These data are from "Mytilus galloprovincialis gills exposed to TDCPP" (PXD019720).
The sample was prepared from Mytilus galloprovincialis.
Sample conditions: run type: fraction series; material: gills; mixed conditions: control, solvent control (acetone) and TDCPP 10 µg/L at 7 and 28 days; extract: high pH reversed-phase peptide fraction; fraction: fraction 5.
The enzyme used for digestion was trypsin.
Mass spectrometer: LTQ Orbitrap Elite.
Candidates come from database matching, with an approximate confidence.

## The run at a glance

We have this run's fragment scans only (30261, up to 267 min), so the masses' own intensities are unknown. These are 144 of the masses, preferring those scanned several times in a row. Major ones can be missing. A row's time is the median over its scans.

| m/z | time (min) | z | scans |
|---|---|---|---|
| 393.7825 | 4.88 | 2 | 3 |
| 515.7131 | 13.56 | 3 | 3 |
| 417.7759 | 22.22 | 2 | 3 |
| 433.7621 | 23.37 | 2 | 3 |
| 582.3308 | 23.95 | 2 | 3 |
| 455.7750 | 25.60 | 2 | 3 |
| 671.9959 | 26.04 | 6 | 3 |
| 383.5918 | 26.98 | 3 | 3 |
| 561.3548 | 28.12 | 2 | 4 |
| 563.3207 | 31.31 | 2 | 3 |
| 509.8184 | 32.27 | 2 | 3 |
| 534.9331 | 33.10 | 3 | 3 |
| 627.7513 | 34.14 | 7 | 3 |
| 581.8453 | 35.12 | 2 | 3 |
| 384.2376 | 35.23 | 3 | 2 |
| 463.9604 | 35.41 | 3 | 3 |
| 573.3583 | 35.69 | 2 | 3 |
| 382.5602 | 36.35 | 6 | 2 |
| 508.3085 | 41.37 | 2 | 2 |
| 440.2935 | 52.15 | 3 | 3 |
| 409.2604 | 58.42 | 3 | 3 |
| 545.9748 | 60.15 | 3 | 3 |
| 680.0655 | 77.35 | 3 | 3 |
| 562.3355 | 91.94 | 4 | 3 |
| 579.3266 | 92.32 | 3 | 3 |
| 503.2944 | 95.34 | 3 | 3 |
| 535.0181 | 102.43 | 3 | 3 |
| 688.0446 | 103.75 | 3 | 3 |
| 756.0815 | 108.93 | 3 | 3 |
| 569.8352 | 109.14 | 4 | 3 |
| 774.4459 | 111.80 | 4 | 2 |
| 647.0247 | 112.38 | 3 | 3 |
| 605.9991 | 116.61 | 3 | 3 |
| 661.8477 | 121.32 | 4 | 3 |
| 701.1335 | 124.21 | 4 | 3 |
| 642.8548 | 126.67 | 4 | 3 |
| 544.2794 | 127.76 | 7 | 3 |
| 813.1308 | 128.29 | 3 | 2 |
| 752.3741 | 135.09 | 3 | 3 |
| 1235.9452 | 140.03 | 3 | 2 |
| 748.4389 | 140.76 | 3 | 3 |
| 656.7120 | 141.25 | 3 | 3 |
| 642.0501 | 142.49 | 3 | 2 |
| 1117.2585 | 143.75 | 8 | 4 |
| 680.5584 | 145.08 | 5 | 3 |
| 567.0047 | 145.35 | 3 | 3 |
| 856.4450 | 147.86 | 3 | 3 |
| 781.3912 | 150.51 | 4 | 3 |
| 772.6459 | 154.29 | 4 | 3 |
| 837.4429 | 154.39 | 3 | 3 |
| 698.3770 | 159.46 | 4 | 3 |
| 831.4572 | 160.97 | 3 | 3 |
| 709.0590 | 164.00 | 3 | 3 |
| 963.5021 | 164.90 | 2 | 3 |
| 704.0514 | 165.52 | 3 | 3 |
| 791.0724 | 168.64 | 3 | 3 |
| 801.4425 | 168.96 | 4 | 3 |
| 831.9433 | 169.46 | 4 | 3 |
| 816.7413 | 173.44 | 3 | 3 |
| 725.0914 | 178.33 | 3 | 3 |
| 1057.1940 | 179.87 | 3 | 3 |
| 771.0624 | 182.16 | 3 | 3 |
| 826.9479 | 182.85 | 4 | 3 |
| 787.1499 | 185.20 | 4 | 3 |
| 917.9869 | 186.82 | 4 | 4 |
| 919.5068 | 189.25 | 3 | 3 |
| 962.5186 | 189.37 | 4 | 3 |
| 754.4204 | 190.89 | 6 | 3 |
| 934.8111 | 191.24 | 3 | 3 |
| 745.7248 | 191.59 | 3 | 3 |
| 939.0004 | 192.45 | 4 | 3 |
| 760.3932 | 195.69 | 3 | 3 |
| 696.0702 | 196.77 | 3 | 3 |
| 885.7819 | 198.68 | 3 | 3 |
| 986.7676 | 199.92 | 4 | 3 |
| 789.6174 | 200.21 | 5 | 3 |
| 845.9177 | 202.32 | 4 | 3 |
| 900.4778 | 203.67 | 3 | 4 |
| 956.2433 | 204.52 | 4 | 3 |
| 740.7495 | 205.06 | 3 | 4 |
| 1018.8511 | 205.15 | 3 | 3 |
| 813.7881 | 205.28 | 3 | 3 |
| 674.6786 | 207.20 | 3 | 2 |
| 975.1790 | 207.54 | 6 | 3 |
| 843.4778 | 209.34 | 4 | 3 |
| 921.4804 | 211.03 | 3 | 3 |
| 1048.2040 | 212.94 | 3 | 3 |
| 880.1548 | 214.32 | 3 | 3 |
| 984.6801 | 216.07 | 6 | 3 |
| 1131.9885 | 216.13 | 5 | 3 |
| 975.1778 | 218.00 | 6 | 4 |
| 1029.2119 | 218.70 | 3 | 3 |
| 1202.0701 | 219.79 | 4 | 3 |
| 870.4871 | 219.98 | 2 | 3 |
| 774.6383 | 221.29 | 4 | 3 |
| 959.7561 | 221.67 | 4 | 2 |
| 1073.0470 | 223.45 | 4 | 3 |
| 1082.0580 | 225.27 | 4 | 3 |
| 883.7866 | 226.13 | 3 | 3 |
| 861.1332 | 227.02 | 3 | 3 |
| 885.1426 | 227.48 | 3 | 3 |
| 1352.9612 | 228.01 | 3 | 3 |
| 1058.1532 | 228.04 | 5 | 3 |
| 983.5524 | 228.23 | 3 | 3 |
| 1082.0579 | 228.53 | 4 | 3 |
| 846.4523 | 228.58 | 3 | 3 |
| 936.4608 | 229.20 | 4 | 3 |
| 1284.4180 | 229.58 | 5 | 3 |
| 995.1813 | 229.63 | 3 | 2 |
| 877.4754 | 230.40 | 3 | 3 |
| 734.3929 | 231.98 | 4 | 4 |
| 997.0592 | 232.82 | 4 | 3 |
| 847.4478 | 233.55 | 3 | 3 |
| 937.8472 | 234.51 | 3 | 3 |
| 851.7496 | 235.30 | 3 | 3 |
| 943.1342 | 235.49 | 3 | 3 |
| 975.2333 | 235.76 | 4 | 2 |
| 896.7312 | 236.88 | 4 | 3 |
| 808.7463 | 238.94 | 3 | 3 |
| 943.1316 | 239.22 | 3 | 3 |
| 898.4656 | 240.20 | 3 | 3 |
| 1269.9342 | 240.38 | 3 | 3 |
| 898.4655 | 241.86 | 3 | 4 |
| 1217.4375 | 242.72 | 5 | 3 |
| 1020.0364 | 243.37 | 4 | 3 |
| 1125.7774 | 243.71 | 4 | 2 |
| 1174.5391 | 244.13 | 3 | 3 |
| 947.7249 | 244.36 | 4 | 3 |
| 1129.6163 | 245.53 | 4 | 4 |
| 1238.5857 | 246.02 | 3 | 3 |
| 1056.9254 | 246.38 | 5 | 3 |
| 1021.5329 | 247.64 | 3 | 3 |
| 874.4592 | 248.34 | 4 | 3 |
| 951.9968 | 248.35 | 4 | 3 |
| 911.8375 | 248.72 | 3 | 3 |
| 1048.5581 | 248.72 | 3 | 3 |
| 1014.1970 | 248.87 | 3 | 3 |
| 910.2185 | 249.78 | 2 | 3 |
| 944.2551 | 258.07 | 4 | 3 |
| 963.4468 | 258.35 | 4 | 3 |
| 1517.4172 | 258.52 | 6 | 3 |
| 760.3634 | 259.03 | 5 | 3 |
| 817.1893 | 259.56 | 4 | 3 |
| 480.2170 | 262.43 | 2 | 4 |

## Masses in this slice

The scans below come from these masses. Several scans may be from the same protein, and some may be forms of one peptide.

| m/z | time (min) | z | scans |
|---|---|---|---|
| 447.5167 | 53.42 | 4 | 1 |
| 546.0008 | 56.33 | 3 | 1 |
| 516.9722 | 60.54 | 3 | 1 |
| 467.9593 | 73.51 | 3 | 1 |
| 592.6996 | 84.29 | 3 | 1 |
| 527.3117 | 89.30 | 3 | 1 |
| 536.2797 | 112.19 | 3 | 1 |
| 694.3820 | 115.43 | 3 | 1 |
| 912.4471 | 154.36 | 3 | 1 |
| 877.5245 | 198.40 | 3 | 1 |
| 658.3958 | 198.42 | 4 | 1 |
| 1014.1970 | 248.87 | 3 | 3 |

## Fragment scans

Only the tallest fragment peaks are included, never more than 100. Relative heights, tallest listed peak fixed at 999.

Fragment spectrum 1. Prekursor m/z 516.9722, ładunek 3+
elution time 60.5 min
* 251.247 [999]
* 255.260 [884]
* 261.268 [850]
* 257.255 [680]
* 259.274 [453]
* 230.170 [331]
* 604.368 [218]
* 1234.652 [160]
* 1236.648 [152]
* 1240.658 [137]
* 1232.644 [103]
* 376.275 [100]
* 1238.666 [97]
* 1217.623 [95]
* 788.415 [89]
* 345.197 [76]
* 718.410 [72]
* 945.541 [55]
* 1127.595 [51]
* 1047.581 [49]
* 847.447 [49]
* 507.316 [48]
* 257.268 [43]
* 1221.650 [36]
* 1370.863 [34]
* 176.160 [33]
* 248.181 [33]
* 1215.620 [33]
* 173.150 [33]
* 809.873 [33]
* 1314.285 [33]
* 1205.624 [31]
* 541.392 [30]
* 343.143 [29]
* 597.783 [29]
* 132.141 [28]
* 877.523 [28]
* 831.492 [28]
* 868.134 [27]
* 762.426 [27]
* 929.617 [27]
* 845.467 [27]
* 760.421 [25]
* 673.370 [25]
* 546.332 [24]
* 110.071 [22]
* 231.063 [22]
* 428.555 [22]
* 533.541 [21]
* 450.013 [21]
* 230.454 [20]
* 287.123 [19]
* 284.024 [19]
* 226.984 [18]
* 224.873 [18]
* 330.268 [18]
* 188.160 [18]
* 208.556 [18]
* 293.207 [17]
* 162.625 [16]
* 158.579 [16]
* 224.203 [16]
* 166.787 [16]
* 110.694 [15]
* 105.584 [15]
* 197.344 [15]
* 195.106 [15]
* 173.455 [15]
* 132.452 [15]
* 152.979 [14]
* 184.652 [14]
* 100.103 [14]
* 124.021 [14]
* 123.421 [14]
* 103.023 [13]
Identified fragments:
cleaved tag 230.170
b1 345.197
y1 376.275
y2 507.316
y3 604.368
y4 718.410
b3 831.492
y5 847.447
b4 945.541
Interpretation: (tmt)-DK(tmt)ENPMK(tmt) [90%]
From: Tektin (MGAL_10B089700, A0A8B6FPY5)

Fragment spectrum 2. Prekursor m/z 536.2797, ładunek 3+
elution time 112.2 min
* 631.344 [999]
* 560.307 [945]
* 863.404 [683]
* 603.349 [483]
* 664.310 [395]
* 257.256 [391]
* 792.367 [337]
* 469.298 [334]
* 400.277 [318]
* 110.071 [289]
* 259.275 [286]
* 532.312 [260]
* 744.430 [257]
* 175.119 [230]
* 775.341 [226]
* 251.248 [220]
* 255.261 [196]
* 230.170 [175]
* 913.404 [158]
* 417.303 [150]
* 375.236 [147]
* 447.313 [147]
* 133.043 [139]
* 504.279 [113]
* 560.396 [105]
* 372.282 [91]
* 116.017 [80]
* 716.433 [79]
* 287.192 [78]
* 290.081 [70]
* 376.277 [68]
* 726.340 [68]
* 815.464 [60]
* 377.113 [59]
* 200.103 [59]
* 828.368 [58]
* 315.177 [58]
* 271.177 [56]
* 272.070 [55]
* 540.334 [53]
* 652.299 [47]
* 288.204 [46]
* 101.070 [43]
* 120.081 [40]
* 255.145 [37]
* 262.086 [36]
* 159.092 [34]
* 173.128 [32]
Identified fragments:
immonium Q 101.070
immonium C(cam) 133.043
y1 175.119
internal AQ 200.103
cleaved tag 230.170
internal C(cam)E-CO 262.086
y2-NH3 271.177
internal C(cam)E-H2O 272.070
b1 287.192
y2 288.204
internal C(cam)E 290.081
a2 372.282
y3 375.236
internal C(cam)ES 377.113
b2 400.277
y4 504.279
a3 532.312
b3 560.307
a4 603.349
b4 631.344
y5 664.310
a5 716.433
b5 744.430
y6-NH3 775.341
y6 792.367
b6 815.464
y7 863.404
Interpretation: (tmt)-GLC(cam)AIAQC(cam)ESLR [99%]
From: 40S ribosomal protein S3 (MGAL_10B073729, A0A8B6DCE2)

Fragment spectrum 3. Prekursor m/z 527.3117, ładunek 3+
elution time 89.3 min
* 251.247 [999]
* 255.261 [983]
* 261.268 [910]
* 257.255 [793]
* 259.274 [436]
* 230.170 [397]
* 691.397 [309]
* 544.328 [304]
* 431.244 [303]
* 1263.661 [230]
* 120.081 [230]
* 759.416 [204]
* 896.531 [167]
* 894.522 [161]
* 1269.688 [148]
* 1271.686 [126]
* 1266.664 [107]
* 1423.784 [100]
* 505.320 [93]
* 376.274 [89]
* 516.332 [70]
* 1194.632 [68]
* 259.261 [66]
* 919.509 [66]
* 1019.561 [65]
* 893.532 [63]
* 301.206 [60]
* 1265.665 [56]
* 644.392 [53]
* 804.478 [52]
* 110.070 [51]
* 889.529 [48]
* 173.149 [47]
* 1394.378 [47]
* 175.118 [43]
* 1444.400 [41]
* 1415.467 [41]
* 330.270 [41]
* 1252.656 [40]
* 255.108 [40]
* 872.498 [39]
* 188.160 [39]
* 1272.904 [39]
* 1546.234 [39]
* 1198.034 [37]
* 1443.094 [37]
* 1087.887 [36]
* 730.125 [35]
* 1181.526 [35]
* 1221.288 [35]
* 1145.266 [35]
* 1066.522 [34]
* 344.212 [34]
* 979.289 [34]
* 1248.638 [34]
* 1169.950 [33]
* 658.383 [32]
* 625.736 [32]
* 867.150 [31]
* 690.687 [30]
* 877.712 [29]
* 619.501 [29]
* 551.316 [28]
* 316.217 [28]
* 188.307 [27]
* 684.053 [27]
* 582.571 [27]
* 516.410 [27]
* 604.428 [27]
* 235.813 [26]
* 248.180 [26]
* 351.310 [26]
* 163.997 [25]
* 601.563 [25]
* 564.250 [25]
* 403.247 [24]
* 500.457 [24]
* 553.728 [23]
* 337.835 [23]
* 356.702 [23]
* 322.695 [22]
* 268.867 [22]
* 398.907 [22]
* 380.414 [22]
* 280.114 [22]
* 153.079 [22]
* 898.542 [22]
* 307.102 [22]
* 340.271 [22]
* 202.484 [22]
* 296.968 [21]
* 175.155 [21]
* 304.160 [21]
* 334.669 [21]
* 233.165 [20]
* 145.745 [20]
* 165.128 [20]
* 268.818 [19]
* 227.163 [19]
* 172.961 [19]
Identified fragments:
immonium F 120.081
cleaved tag 230.170
a1 316.217
b1 344.212
y1 376.274
a2 403.247
b2 431.244
y2 505.320
a3 516.332
b3 544.328
y3-NH3 644.392
b4 691.397
y4-NH3 759.416
b5 804.478
y5-NH3 872.498
y5 889.529
b6 919.509
y6-NH3 1019.561
Interpretation: (tmt)-NSLFIDREK(tmt) [50%]; else (tmt)-NSIFIDREK(tmt) [50%]
Leucine and isoleucine cannot be told apart here.
From: Tektin (MGAL_10B089700, A0A8B6FPY5)

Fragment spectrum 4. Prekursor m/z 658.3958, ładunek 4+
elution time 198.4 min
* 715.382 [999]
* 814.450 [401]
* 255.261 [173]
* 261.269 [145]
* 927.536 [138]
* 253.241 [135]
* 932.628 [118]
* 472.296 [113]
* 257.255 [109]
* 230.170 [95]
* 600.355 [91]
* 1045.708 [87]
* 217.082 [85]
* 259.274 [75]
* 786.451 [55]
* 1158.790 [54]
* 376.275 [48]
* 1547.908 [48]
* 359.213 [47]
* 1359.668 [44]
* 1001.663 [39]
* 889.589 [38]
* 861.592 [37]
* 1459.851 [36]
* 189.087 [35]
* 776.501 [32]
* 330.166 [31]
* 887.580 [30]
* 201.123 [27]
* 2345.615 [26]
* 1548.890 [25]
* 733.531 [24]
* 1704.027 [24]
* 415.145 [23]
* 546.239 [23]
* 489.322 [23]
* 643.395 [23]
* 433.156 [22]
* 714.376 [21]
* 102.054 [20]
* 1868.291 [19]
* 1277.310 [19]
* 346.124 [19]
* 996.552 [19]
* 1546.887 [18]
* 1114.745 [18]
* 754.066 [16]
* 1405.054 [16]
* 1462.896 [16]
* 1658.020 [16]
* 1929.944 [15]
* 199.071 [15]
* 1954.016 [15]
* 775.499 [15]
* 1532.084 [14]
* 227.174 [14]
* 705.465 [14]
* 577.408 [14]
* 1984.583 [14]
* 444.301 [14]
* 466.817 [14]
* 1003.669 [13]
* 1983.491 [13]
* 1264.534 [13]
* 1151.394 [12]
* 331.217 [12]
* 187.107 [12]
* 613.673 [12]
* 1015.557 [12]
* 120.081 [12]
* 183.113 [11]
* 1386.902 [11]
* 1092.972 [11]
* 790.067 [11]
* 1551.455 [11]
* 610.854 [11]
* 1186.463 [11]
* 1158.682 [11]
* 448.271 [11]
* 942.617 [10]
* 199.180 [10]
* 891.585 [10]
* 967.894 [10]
Identified fragments:
immonium E 102.054
internal IS-H2O 183.113
internal SE-CO 189.087
internal SE-H2O 199.071
internal LL-CO 199.180
internal IS 201.123
internal SE 217.082
internal LL 227.174
cleaved tag 230.170
internal ISE 330.166
a1 331.217
internal ETD 346.124
b1 359.213
y1 376.275
internal SETD 433.156
a2 444.301
y4 2+ 466.817
b2 472.296
b3 600.355
b4 715.382
y2 733.531
a5 786.451
b5 814.450
y3 861.592
b6 927.536
y4 932.628
b7-H2O 996.552
y5 1045.708
y6 1158.790
y8 1386.902
y11 1704.027
Interpretation: (tmt)-EIQDVISETDLLLAQK(tmt)K(tmt) [99%]
From: Tektin (MGAL_10B089700, A0A8B6FPY5)

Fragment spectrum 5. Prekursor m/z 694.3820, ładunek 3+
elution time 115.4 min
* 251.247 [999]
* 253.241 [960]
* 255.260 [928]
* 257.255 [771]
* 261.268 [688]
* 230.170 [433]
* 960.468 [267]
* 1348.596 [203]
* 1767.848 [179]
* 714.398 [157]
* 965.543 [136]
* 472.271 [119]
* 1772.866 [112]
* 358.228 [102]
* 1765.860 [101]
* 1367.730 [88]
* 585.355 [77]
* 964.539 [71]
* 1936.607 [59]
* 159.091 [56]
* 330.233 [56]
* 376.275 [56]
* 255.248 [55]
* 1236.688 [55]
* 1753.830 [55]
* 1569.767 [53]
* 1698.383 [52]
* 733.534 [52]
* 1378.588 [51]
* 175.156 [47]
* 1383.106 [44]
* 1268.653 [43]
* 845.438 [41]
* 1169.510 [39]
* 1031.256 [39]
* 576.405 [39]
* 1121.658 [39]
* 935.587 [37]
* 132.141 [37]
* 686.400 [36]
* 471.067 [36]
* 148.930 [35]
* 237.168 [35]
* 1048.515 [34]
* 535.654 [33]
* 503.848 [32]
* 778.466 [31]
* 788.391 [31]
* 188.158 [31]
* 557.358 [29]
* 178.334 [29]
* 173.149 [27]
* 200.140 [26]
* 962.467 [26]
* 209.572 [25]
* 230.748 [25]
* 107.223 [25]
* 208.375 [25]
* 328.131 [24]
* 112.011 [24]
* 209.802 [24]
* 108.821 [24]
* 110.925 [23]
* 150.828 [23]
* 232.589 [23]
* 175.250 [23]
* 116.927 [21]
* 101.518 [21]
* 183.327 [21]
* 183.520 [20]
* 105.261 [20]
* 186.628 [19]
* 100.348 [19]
Identified fragments:
immonium W 159.091
cleaved tag 230.170
a1 330.233
b1 358.228
y1 376.275
b2 472.271
a3 557.358
b3 585.355
a4 686.400
b4 714.398
y2 733.534
b5 845.438
y4 935.587
b6 960.468
y5 1121.658
y6 1236.688
b9 1348.596
y7 1367.730
Interpretation: (tmt)-QNLEMDWSDK(tmt)K(tmt) [99%]
From: Tektin (MGAL_10B089700, A0A8B6FPY5)

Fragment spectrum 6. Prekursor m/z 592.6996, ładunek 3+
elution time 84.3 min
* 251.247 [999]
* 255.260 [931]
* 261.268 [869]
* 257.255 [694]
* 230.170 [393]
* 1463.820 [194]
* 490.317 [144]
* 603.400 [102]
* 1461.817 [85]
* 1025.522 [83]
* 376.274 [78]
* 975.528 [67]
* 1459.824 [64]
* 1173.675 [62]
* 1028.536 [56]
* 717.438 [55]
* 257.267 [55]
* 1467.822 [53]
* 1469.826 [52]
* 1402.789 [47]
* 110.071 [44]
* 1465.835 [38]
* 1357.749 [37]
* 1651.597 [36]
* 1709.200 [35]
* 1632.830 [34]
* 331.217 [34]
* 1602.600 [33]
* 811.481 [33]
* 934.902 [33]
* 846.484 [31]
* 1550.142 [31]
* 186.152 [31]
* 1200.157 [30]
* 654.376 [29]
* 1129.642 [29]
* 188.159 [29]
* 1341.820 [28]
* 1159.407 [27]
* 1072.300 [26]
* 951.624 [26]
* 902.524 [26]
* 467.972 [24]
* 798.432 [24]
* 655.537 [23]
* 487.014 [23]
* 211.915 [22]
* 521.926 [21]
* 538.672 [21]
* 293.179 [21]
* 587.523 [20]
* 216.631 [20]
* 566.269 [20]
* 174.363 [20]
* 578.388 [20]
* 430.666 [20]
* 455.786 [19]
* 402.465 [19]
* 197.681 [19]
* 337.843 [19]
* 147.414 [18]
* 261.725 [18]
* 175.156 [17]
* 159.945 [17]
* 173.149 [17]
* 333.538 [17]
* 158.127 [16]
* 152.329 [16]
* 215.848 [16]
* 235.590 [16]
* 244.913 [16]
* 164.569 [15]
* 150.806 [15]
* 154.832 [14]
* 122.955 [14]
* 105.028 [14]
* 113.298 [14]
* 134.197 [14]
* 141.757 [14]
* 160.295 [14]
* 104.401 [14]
Identified fragments:
cleaved tag 230.170
b1 331.217
y1 376.274
y2 490.317
y3 603.400
y4 717.438
y5 846.484
y6 975.528
b6 1173.675
Interpretation: (tmt)-TK(tmt)LEENLNK(tmt) [90%]
From: Tektin (MGAL_10B089700, A0A8B6FPY5)

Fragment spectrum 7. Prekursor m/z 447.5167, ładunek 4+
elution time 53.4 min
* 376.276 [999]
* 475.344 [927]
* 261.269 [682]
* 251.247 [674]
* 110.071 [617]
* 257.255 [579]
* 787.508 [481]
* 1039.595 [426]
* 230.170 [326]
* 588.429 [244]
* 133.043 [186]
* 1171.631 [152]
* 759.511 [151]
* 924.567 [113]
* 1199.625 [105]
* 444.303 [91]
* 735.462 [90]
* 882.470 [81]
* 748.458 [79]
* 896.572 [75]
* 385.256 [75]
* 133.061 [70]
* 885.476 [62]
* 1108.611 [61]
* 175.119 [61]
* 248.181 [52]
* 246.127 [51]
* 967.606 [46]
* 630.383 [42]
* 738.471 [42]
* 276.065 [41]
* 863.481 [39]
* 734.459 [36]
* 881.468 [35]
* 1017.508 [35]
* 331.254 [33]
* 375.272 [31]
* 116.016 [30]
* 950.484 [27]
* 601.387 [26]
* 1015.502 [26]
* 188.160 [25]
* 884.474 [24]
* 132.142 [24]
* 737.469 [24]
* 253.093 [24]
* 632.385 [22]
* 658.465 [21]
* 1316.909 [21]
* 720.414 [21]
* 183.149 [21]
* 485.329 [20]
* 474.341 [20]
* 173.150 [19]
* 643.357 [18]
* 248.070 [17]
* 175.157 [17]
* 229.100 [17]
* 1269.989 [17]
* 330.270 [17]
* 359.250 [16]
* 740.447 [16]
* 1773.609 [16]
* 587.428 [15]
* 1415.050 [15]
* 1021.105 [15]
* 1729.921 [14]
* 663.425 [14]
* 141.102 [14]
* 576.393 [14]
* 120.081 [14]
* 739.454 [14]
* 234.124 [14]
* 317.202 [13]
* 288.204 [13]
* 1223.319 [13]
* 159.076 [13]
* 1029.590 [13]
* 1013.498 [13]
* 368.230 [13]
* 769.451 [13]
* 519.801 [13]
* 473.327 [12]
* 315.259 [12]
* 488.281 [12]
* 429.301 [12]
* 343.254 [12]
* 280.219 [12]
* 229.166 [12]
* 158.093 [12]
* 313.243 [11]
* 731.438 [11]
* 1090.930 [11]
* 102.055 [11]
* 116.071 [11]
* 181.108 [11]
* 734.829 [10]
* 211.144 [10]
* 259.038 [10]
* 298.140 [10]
Identified fragments:
immonium E 102.055
immonium H 110.071
immonium C(cam) 133.043
cleaved tag 230.170
internal DC(cam)-CO 248.070
internal HD 253.093
internal DC(cam) 276.065
y1-NH3 359.250
y1 376.276
b3-H2O 2+ 385.256
y2 475.344
b1 587.428
y3 588.429
b2 658.465
y4-NH3 731.438
y4 748.458
a3 759.511
b3 787.508
y5 863.481
a4 896.572
b4 924.567
b5 1039.595
a6 1171.631
b6 1199.625
Interpretation: (tmt)-K(tmt)AEHDC(cam)LVK(tmt) [99%]
From: Obg-like ATPase 1 (MGAL_10B076908, A0A8B6FBK7)

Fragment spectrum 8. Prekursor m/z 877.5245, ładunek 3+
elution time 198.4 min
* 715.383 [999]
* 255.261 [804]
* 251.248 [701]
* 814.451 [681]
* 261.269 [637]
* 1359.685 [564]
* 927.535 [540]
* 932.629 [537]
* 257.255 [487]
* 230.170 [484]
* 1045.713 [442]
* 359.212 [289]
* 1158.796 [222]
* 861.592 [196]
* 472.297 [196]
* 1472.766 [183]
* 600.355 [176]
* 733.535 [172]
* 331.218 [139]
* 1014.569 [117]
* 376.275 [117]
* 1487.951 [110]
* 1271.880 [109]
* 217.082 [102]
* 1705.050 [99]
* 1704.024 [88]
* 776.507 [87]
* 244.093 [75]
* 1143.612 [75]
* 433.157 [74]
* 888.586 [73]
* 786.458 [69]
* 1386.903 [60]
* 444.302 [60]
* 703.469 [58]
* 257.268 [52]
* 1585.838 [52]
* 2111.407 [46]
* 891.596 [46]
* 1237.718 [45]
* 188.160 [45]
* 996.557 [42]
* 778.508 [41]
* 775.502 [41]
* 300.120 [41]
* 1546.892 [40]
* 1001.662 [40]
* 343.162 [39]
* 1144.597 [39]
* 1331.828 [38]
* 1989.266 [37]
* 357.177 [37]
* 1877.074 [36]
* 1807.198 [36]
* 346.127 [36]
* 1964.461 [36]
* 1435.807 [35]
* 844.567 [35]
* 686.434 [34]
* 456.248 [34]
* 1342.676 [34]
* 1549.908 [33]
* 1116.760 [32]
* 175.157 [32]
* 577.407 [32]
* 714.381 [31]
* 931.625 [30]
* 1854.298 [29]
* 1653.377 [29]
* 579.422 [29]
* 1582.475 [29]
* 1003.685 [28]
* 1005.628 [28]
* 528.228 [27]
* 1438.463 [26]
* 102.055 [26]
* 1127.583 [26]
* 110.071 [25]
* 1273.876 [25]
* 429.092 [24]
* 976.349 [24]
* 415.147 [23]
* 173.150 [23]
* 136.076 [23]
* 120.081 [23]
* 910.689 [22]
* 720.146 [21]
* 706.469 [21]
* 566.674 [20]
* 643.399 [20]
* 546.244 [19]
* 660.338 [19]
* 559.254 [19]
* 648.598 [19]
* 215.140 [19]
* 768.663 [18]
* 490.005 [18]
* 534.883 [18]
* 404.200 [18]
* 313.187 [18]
Same neutral mass as scan 4, in a different charge state and at about the same time. Shared peaks include that scan's y1, y2, y3, y4, y5, y6, y8 and y11.
Identified fragments:
immonium E 102.055
internal SE 217.082
cleaved tag 230.170
internal QD 244.093
internal LAQ 313.187
a1 331.218
internal QDV 343.162
internal ETD 346.127
internal IQD 357.177
b1 359.212
y1 376.275
internal SETD 433.157
a2 444.302
internal IQDV 456.248
b2 472.297
b3 600.355
b4 715.383
y2 733.535
a5 786.458
b5 814.451
y3-NH3 844.567
y3 861.592
b6 927.535
y4 932.629
b7-H2O 996.557
b7 1014.569
y5 1045.713
b8 1143.612
y6 1158.796
y7 1271.880
b10 1359.685
y8 1386.903
b11 1472.766
y9 1487.951
b12 1585.838
y11 1704.024
Interpretation: (tmt)-EIQDVISETDLLLAQK(tmt)K(tmt) [99%]
From: Tektin (MGAL_10B089700, A0A8B6FPY5)

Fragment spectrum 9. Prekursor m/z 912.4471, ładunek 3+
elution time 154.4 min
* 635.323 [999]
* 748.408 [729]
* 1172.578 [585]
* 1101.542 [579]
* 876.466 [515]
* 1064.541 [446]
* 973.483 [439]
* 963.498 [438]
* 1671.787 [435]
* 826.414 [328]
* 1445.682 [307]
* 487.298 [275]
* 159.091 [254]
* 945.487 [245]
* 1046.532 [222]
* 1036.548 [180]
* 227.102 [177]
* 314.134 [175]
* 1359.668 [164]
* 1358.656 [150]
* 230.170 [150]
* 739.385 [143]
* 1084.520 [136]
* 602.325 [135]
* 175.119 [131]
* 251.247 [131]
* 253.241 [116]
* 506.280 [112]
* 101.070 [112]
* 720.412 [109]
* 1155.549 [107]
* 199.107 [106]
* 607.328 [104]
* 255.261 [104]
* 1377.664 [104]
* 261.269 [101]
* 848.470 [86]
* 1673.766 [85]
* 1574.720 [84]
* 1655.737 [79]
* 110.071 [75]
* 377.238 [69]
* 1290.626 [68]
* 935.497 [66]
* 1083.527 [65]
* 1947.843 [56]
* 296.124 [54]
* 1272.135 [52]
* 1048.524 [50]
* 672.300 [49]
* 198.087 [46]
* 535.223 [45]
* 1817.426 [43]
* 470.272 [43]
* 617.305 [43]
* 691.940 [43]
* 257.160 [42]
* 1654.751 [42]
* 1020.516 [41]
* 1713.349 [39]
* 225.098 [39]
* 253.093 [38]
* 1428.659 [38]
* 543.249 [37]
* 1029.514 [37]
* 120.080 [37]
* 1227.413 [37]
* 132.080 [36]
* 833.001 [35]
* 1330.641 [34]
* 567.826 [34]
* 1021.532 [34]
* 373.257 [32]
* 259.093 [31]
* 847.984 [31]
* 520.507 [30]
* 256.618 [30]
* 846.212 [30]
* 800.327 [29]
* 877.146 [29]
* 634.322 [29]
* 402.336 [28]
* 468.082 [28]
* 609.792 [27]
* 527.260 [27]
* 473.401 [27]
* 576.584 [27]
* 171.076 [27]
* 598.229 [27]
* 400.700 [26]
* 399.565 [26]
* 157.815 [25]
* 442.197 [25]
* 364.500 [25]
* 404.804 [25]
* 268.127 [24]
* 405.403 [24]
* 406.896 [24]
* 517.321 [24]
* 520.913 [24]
Identified fragments:
immonium Q 101.070
immonium H 110.071
immonium F 120.080
immonium W 159.091
y1 175.119
internal TP 199.107
internal SH 225.098
internal PE 227.102
cleaved tag 230.170
internal HD 253.093
y2-NH3 257.160
internal EE 259.093
internal PES-H2O 296.124
internal PES 314.134
y3 373.257
b1 377.238
y4-NH3 470.272
y4 487.298
b2 506.280
y5 602.325
a3 607.328
b3 635.323
a4 720.412
y6 739.385
b4 748.408
y7 826.414
a5 848.470
b5 876.466
a6 935.497
b6-H2O 945.487
b6 963.498
y8 973.483
a7 1036.548
b7-H2O 1046.532
b7 1064.541
y9-H2O 1083.527
y9-NH3 1084.520
y9 1101.542
y10-NH3 1155.549
y10 1172.578
y11 1358.656
b10-H2O 1359.668
b10 1377.664
y12-NH3 1428.659
y12 1445.682
y13 1574.720
y14-NH3 1654.751
y14 1671.787
Interpretation: (tmt)-FEEIQSTPESWAQFSHDNVVR [99%]
From: Tektin (MGAL_10B089700, A0A8B6FPY5)

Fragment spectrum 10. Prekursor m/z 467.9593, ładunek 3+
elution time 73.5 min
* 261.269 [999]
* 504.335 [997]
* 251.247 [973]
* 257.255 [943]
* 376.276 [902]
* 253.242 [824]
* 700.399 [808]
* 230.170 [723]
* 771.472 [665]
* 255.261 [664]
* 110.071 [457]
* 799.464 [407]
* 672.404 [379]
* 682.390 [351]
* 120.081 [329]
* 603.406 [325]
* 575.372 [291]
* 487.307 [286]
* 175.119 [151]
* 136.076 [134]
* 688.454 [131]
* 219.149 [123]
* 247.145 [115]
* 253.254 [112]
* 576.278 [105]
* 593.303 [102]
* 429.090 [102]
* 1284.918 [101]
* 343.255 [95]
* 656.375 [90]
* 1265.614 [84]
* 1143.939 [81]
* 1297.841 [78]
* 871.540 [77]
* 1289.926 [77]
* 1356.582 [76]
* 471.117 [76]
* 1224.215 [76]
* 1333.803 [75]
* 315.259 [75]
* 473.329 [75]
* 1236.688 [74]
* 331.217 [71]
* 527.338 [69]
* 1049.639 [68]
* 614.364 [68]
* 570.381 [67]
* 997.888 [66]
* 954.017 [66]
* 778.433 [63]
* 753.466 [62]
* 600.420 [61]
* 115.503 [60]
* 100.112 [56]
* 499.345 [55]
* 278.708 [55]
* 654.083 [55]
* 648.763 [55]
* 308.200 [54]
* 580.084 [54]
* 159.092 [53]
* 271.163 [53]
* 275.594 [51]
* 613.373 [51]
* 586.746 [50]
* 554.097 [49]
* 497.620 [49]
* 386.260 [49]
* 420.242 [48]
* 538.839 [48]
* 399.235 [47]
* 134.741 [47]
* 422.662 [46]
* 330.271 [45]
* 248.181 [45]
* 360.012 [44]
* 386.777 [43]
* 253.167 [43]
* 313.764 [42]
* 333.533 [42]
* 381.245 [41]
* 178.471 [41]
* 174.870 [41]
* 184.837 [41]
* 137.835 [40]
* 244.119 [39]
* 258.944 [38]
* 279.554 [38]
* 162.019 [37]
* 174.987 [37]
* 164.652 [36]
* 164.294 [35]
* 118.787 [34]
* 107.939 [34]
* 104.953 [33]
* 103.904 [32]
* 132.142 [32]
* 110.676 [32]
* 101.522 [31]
Identified fragments:
cleaved tag 230.170
b2-NH3 253.167
y1 376.276
b3 399.235
y2-NH3 487.307
y2 504.335
y3 603.406
b5 613.373
a6 672.404
b6-H2O 682.390
b6 700.399
a7 771.472
b7 799.464
Interpretation: IRELTSVVQK(tmt) [99%]
From: 40S ribosomal protein S3 (MGAL_10B073729, A0A8B6DCE2)

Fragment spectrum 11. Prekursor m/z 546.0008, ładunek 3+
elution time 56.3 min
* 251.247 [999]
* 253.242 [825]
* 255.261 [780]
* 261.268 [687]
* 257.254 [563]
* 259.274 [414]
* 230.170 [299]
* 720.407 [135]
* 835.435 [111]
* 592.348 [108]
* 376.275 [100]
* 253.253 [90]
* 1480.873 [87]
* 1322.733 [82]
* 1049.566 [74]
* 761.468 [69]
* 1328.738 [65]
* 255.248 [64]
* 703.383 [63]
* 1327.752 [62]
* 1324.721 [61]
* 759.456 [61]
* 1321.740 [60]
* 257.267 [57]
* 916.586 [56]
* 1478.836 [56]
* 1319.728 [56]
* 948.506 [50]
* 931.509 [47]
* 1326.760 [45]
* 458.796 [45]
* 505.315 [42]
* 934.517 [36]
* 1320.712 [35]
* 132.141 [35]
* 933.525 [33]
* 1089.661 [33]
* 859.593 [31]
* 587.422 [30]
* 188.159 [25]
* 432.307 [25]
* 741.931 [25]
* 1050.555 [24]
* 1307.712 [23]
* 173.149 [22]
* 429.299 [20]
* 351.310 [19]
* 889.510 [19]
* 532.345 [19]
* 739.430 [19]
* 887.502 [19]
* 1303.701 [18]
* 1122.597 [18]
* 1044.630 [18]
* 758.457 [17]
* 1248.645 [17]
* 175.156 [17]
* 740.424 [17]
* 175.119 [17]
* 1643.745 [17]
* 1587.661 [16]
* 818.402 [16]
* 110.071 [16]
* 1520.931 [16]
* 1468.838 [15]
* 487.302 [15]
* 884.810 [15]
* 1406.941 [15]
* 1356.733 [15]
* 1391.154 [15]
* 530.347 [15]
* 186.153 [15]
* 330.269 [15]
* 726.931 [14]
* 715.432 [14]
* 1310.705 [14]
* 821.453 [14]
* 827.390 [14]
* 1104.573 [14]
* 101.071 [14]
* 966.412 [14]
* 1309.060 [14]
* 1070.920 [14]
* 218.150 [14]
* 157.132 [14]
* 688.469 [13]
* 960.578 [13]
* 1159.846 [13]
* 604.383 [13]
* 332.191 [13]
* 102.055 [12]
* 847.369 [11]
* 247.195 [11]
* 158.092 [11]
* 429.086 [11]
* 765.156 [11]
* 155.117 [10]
Identified fragments:
immonium Q 101.071
immonium E 102.055
cleaved tag 230.170
y1 376.275
b4 2+ 458.796
y2-H2O 487.302
y2 505.315
b1 587.422
y3 592.348
b2 688.469
y4-NH3 703.383
y4 720.407
y5-NH3 818.402
y5 835.435
b4 916.586
y6 948.506
b5 1044.630
y7 1049.566
Interpretation: (tmt)-K(tmt)TIDQSEK(tmt) [90%]
From: Tektin (MGAL_10B089700, A0A8B6FPY5)

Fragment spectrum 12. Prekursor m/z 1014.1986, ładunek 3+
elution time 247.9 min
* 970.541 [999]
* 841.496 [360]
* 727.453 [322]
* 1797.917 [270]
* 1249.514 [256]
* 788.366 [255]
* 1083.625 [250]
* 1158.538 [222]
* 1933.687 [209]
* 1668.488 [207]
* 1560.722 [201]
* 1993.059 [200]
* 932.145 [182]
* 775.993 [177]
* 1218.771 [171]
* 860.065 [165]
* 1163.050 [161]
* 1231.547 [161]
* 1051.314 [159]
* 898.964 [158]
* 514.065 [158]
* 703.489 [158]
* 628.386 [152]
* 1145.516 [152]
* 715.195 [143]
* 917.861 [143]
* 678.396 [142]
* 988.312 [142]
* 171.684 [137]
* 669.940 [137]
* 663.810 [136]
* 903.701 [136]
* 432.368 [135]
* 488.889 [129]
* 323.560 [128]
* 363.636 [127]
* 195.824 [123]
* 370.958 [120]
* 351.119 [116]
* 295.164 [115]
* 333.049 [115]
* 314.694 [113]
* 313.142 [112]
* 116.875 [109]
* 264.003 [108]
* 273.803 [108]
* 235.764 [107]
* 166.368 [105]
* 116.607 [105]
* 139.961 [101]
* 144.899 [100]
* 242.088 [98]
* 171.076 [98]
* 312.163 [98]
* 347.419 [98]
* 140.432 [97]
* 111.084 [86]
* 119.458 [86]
Identified fragments:
b4 628.386
b5 727.453
y7 788.366
b6 841.496
b7 970.541
b8 1083.625
y10 1158.538
Interpretation: (tmt)-LVGEVNEIAQSIDALTEQLNNAENAR [90%]
From: Tektin (MGAL_10B089700, A0A8B6FPY5)

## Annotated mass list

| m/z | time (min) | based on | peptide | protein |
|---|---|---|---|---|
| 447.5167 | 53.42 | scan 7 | (tmt)-K(tmt)AEHDC(cam)LVK(tmt) | Obg-like ATPase 1 (A0A8B6FBK7) |
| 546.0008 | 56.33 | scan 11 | (tmt)-K(tmt)TIDQSEK(tmt) | Tektin (A0A8B6FPY5) |
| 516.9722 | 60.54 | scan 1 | (tmt)-DK(tmt)ENPMK(tmt) | Tektin (A0A8B6FPY5) |
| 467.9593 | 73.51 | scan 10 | IRELTSVVQK(tmt) | 40S ribosomal protein S3 (A0A8B6DCE2) |
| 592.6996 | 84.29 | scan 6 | (tmt)-TK(tmt)LEENLNK(tmt) | Tektin (A0A8B6FPY5) |
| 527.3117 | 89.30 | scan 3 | (tmt)-NSLFIDREK(tmt) (I or L uncertain) | Tektin (A0A8B6FPY5) |
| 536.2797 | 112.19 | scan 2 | (tmt)-GLC(cam)AIAQC(cam)ESLR | 40S ribosomal protein S3 (A0A8B6DCE2) |
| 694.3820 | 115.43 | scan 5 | (tmt)-QNLEMDWSDK(tmt)K(tmt) | Tektin (A0A8B6FPY5) |
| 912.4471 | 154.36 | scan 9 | (tmt)-FEEIQSTPESWAQFSHDNVVR | Tektin (A0A8B6FPY5) |
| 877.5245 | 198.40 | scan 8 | (tmt)-EIQDVISETDLLLAQK(tmt)K(tmt) | Tektin (A0A8B6FPY5) |
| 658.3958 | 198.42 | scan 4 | (tmt)-EIQDVISETDLLLAQK(tmt)K(tmt) | Tektin (A0A8B6FPY5) |
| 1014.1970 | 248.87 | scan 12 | (tmt)-LVGEVNEIAQSIDALTEQLNNAENAR | Tektin (A0A8B6FPY5) |

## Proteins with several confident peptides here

- Scans 1, 3, 4, 5, 6, 8, 9, 11 and 12: 8 peptides of Tektin (MGAL_10B089700, A0A8B6FPY5). These scans cover residues 122-138, 194-201, 211-221, 249-269, 318-326, 347-353, 379-404 and 423-431 of its 449 residues.
- Scans 2 and 10: 2 peptides of 40S ribosomal protein S3 (MGAL_10B073729, A0A8B6DCE2). These scans cover residues 66-75 and 97-108 of its 243 residues.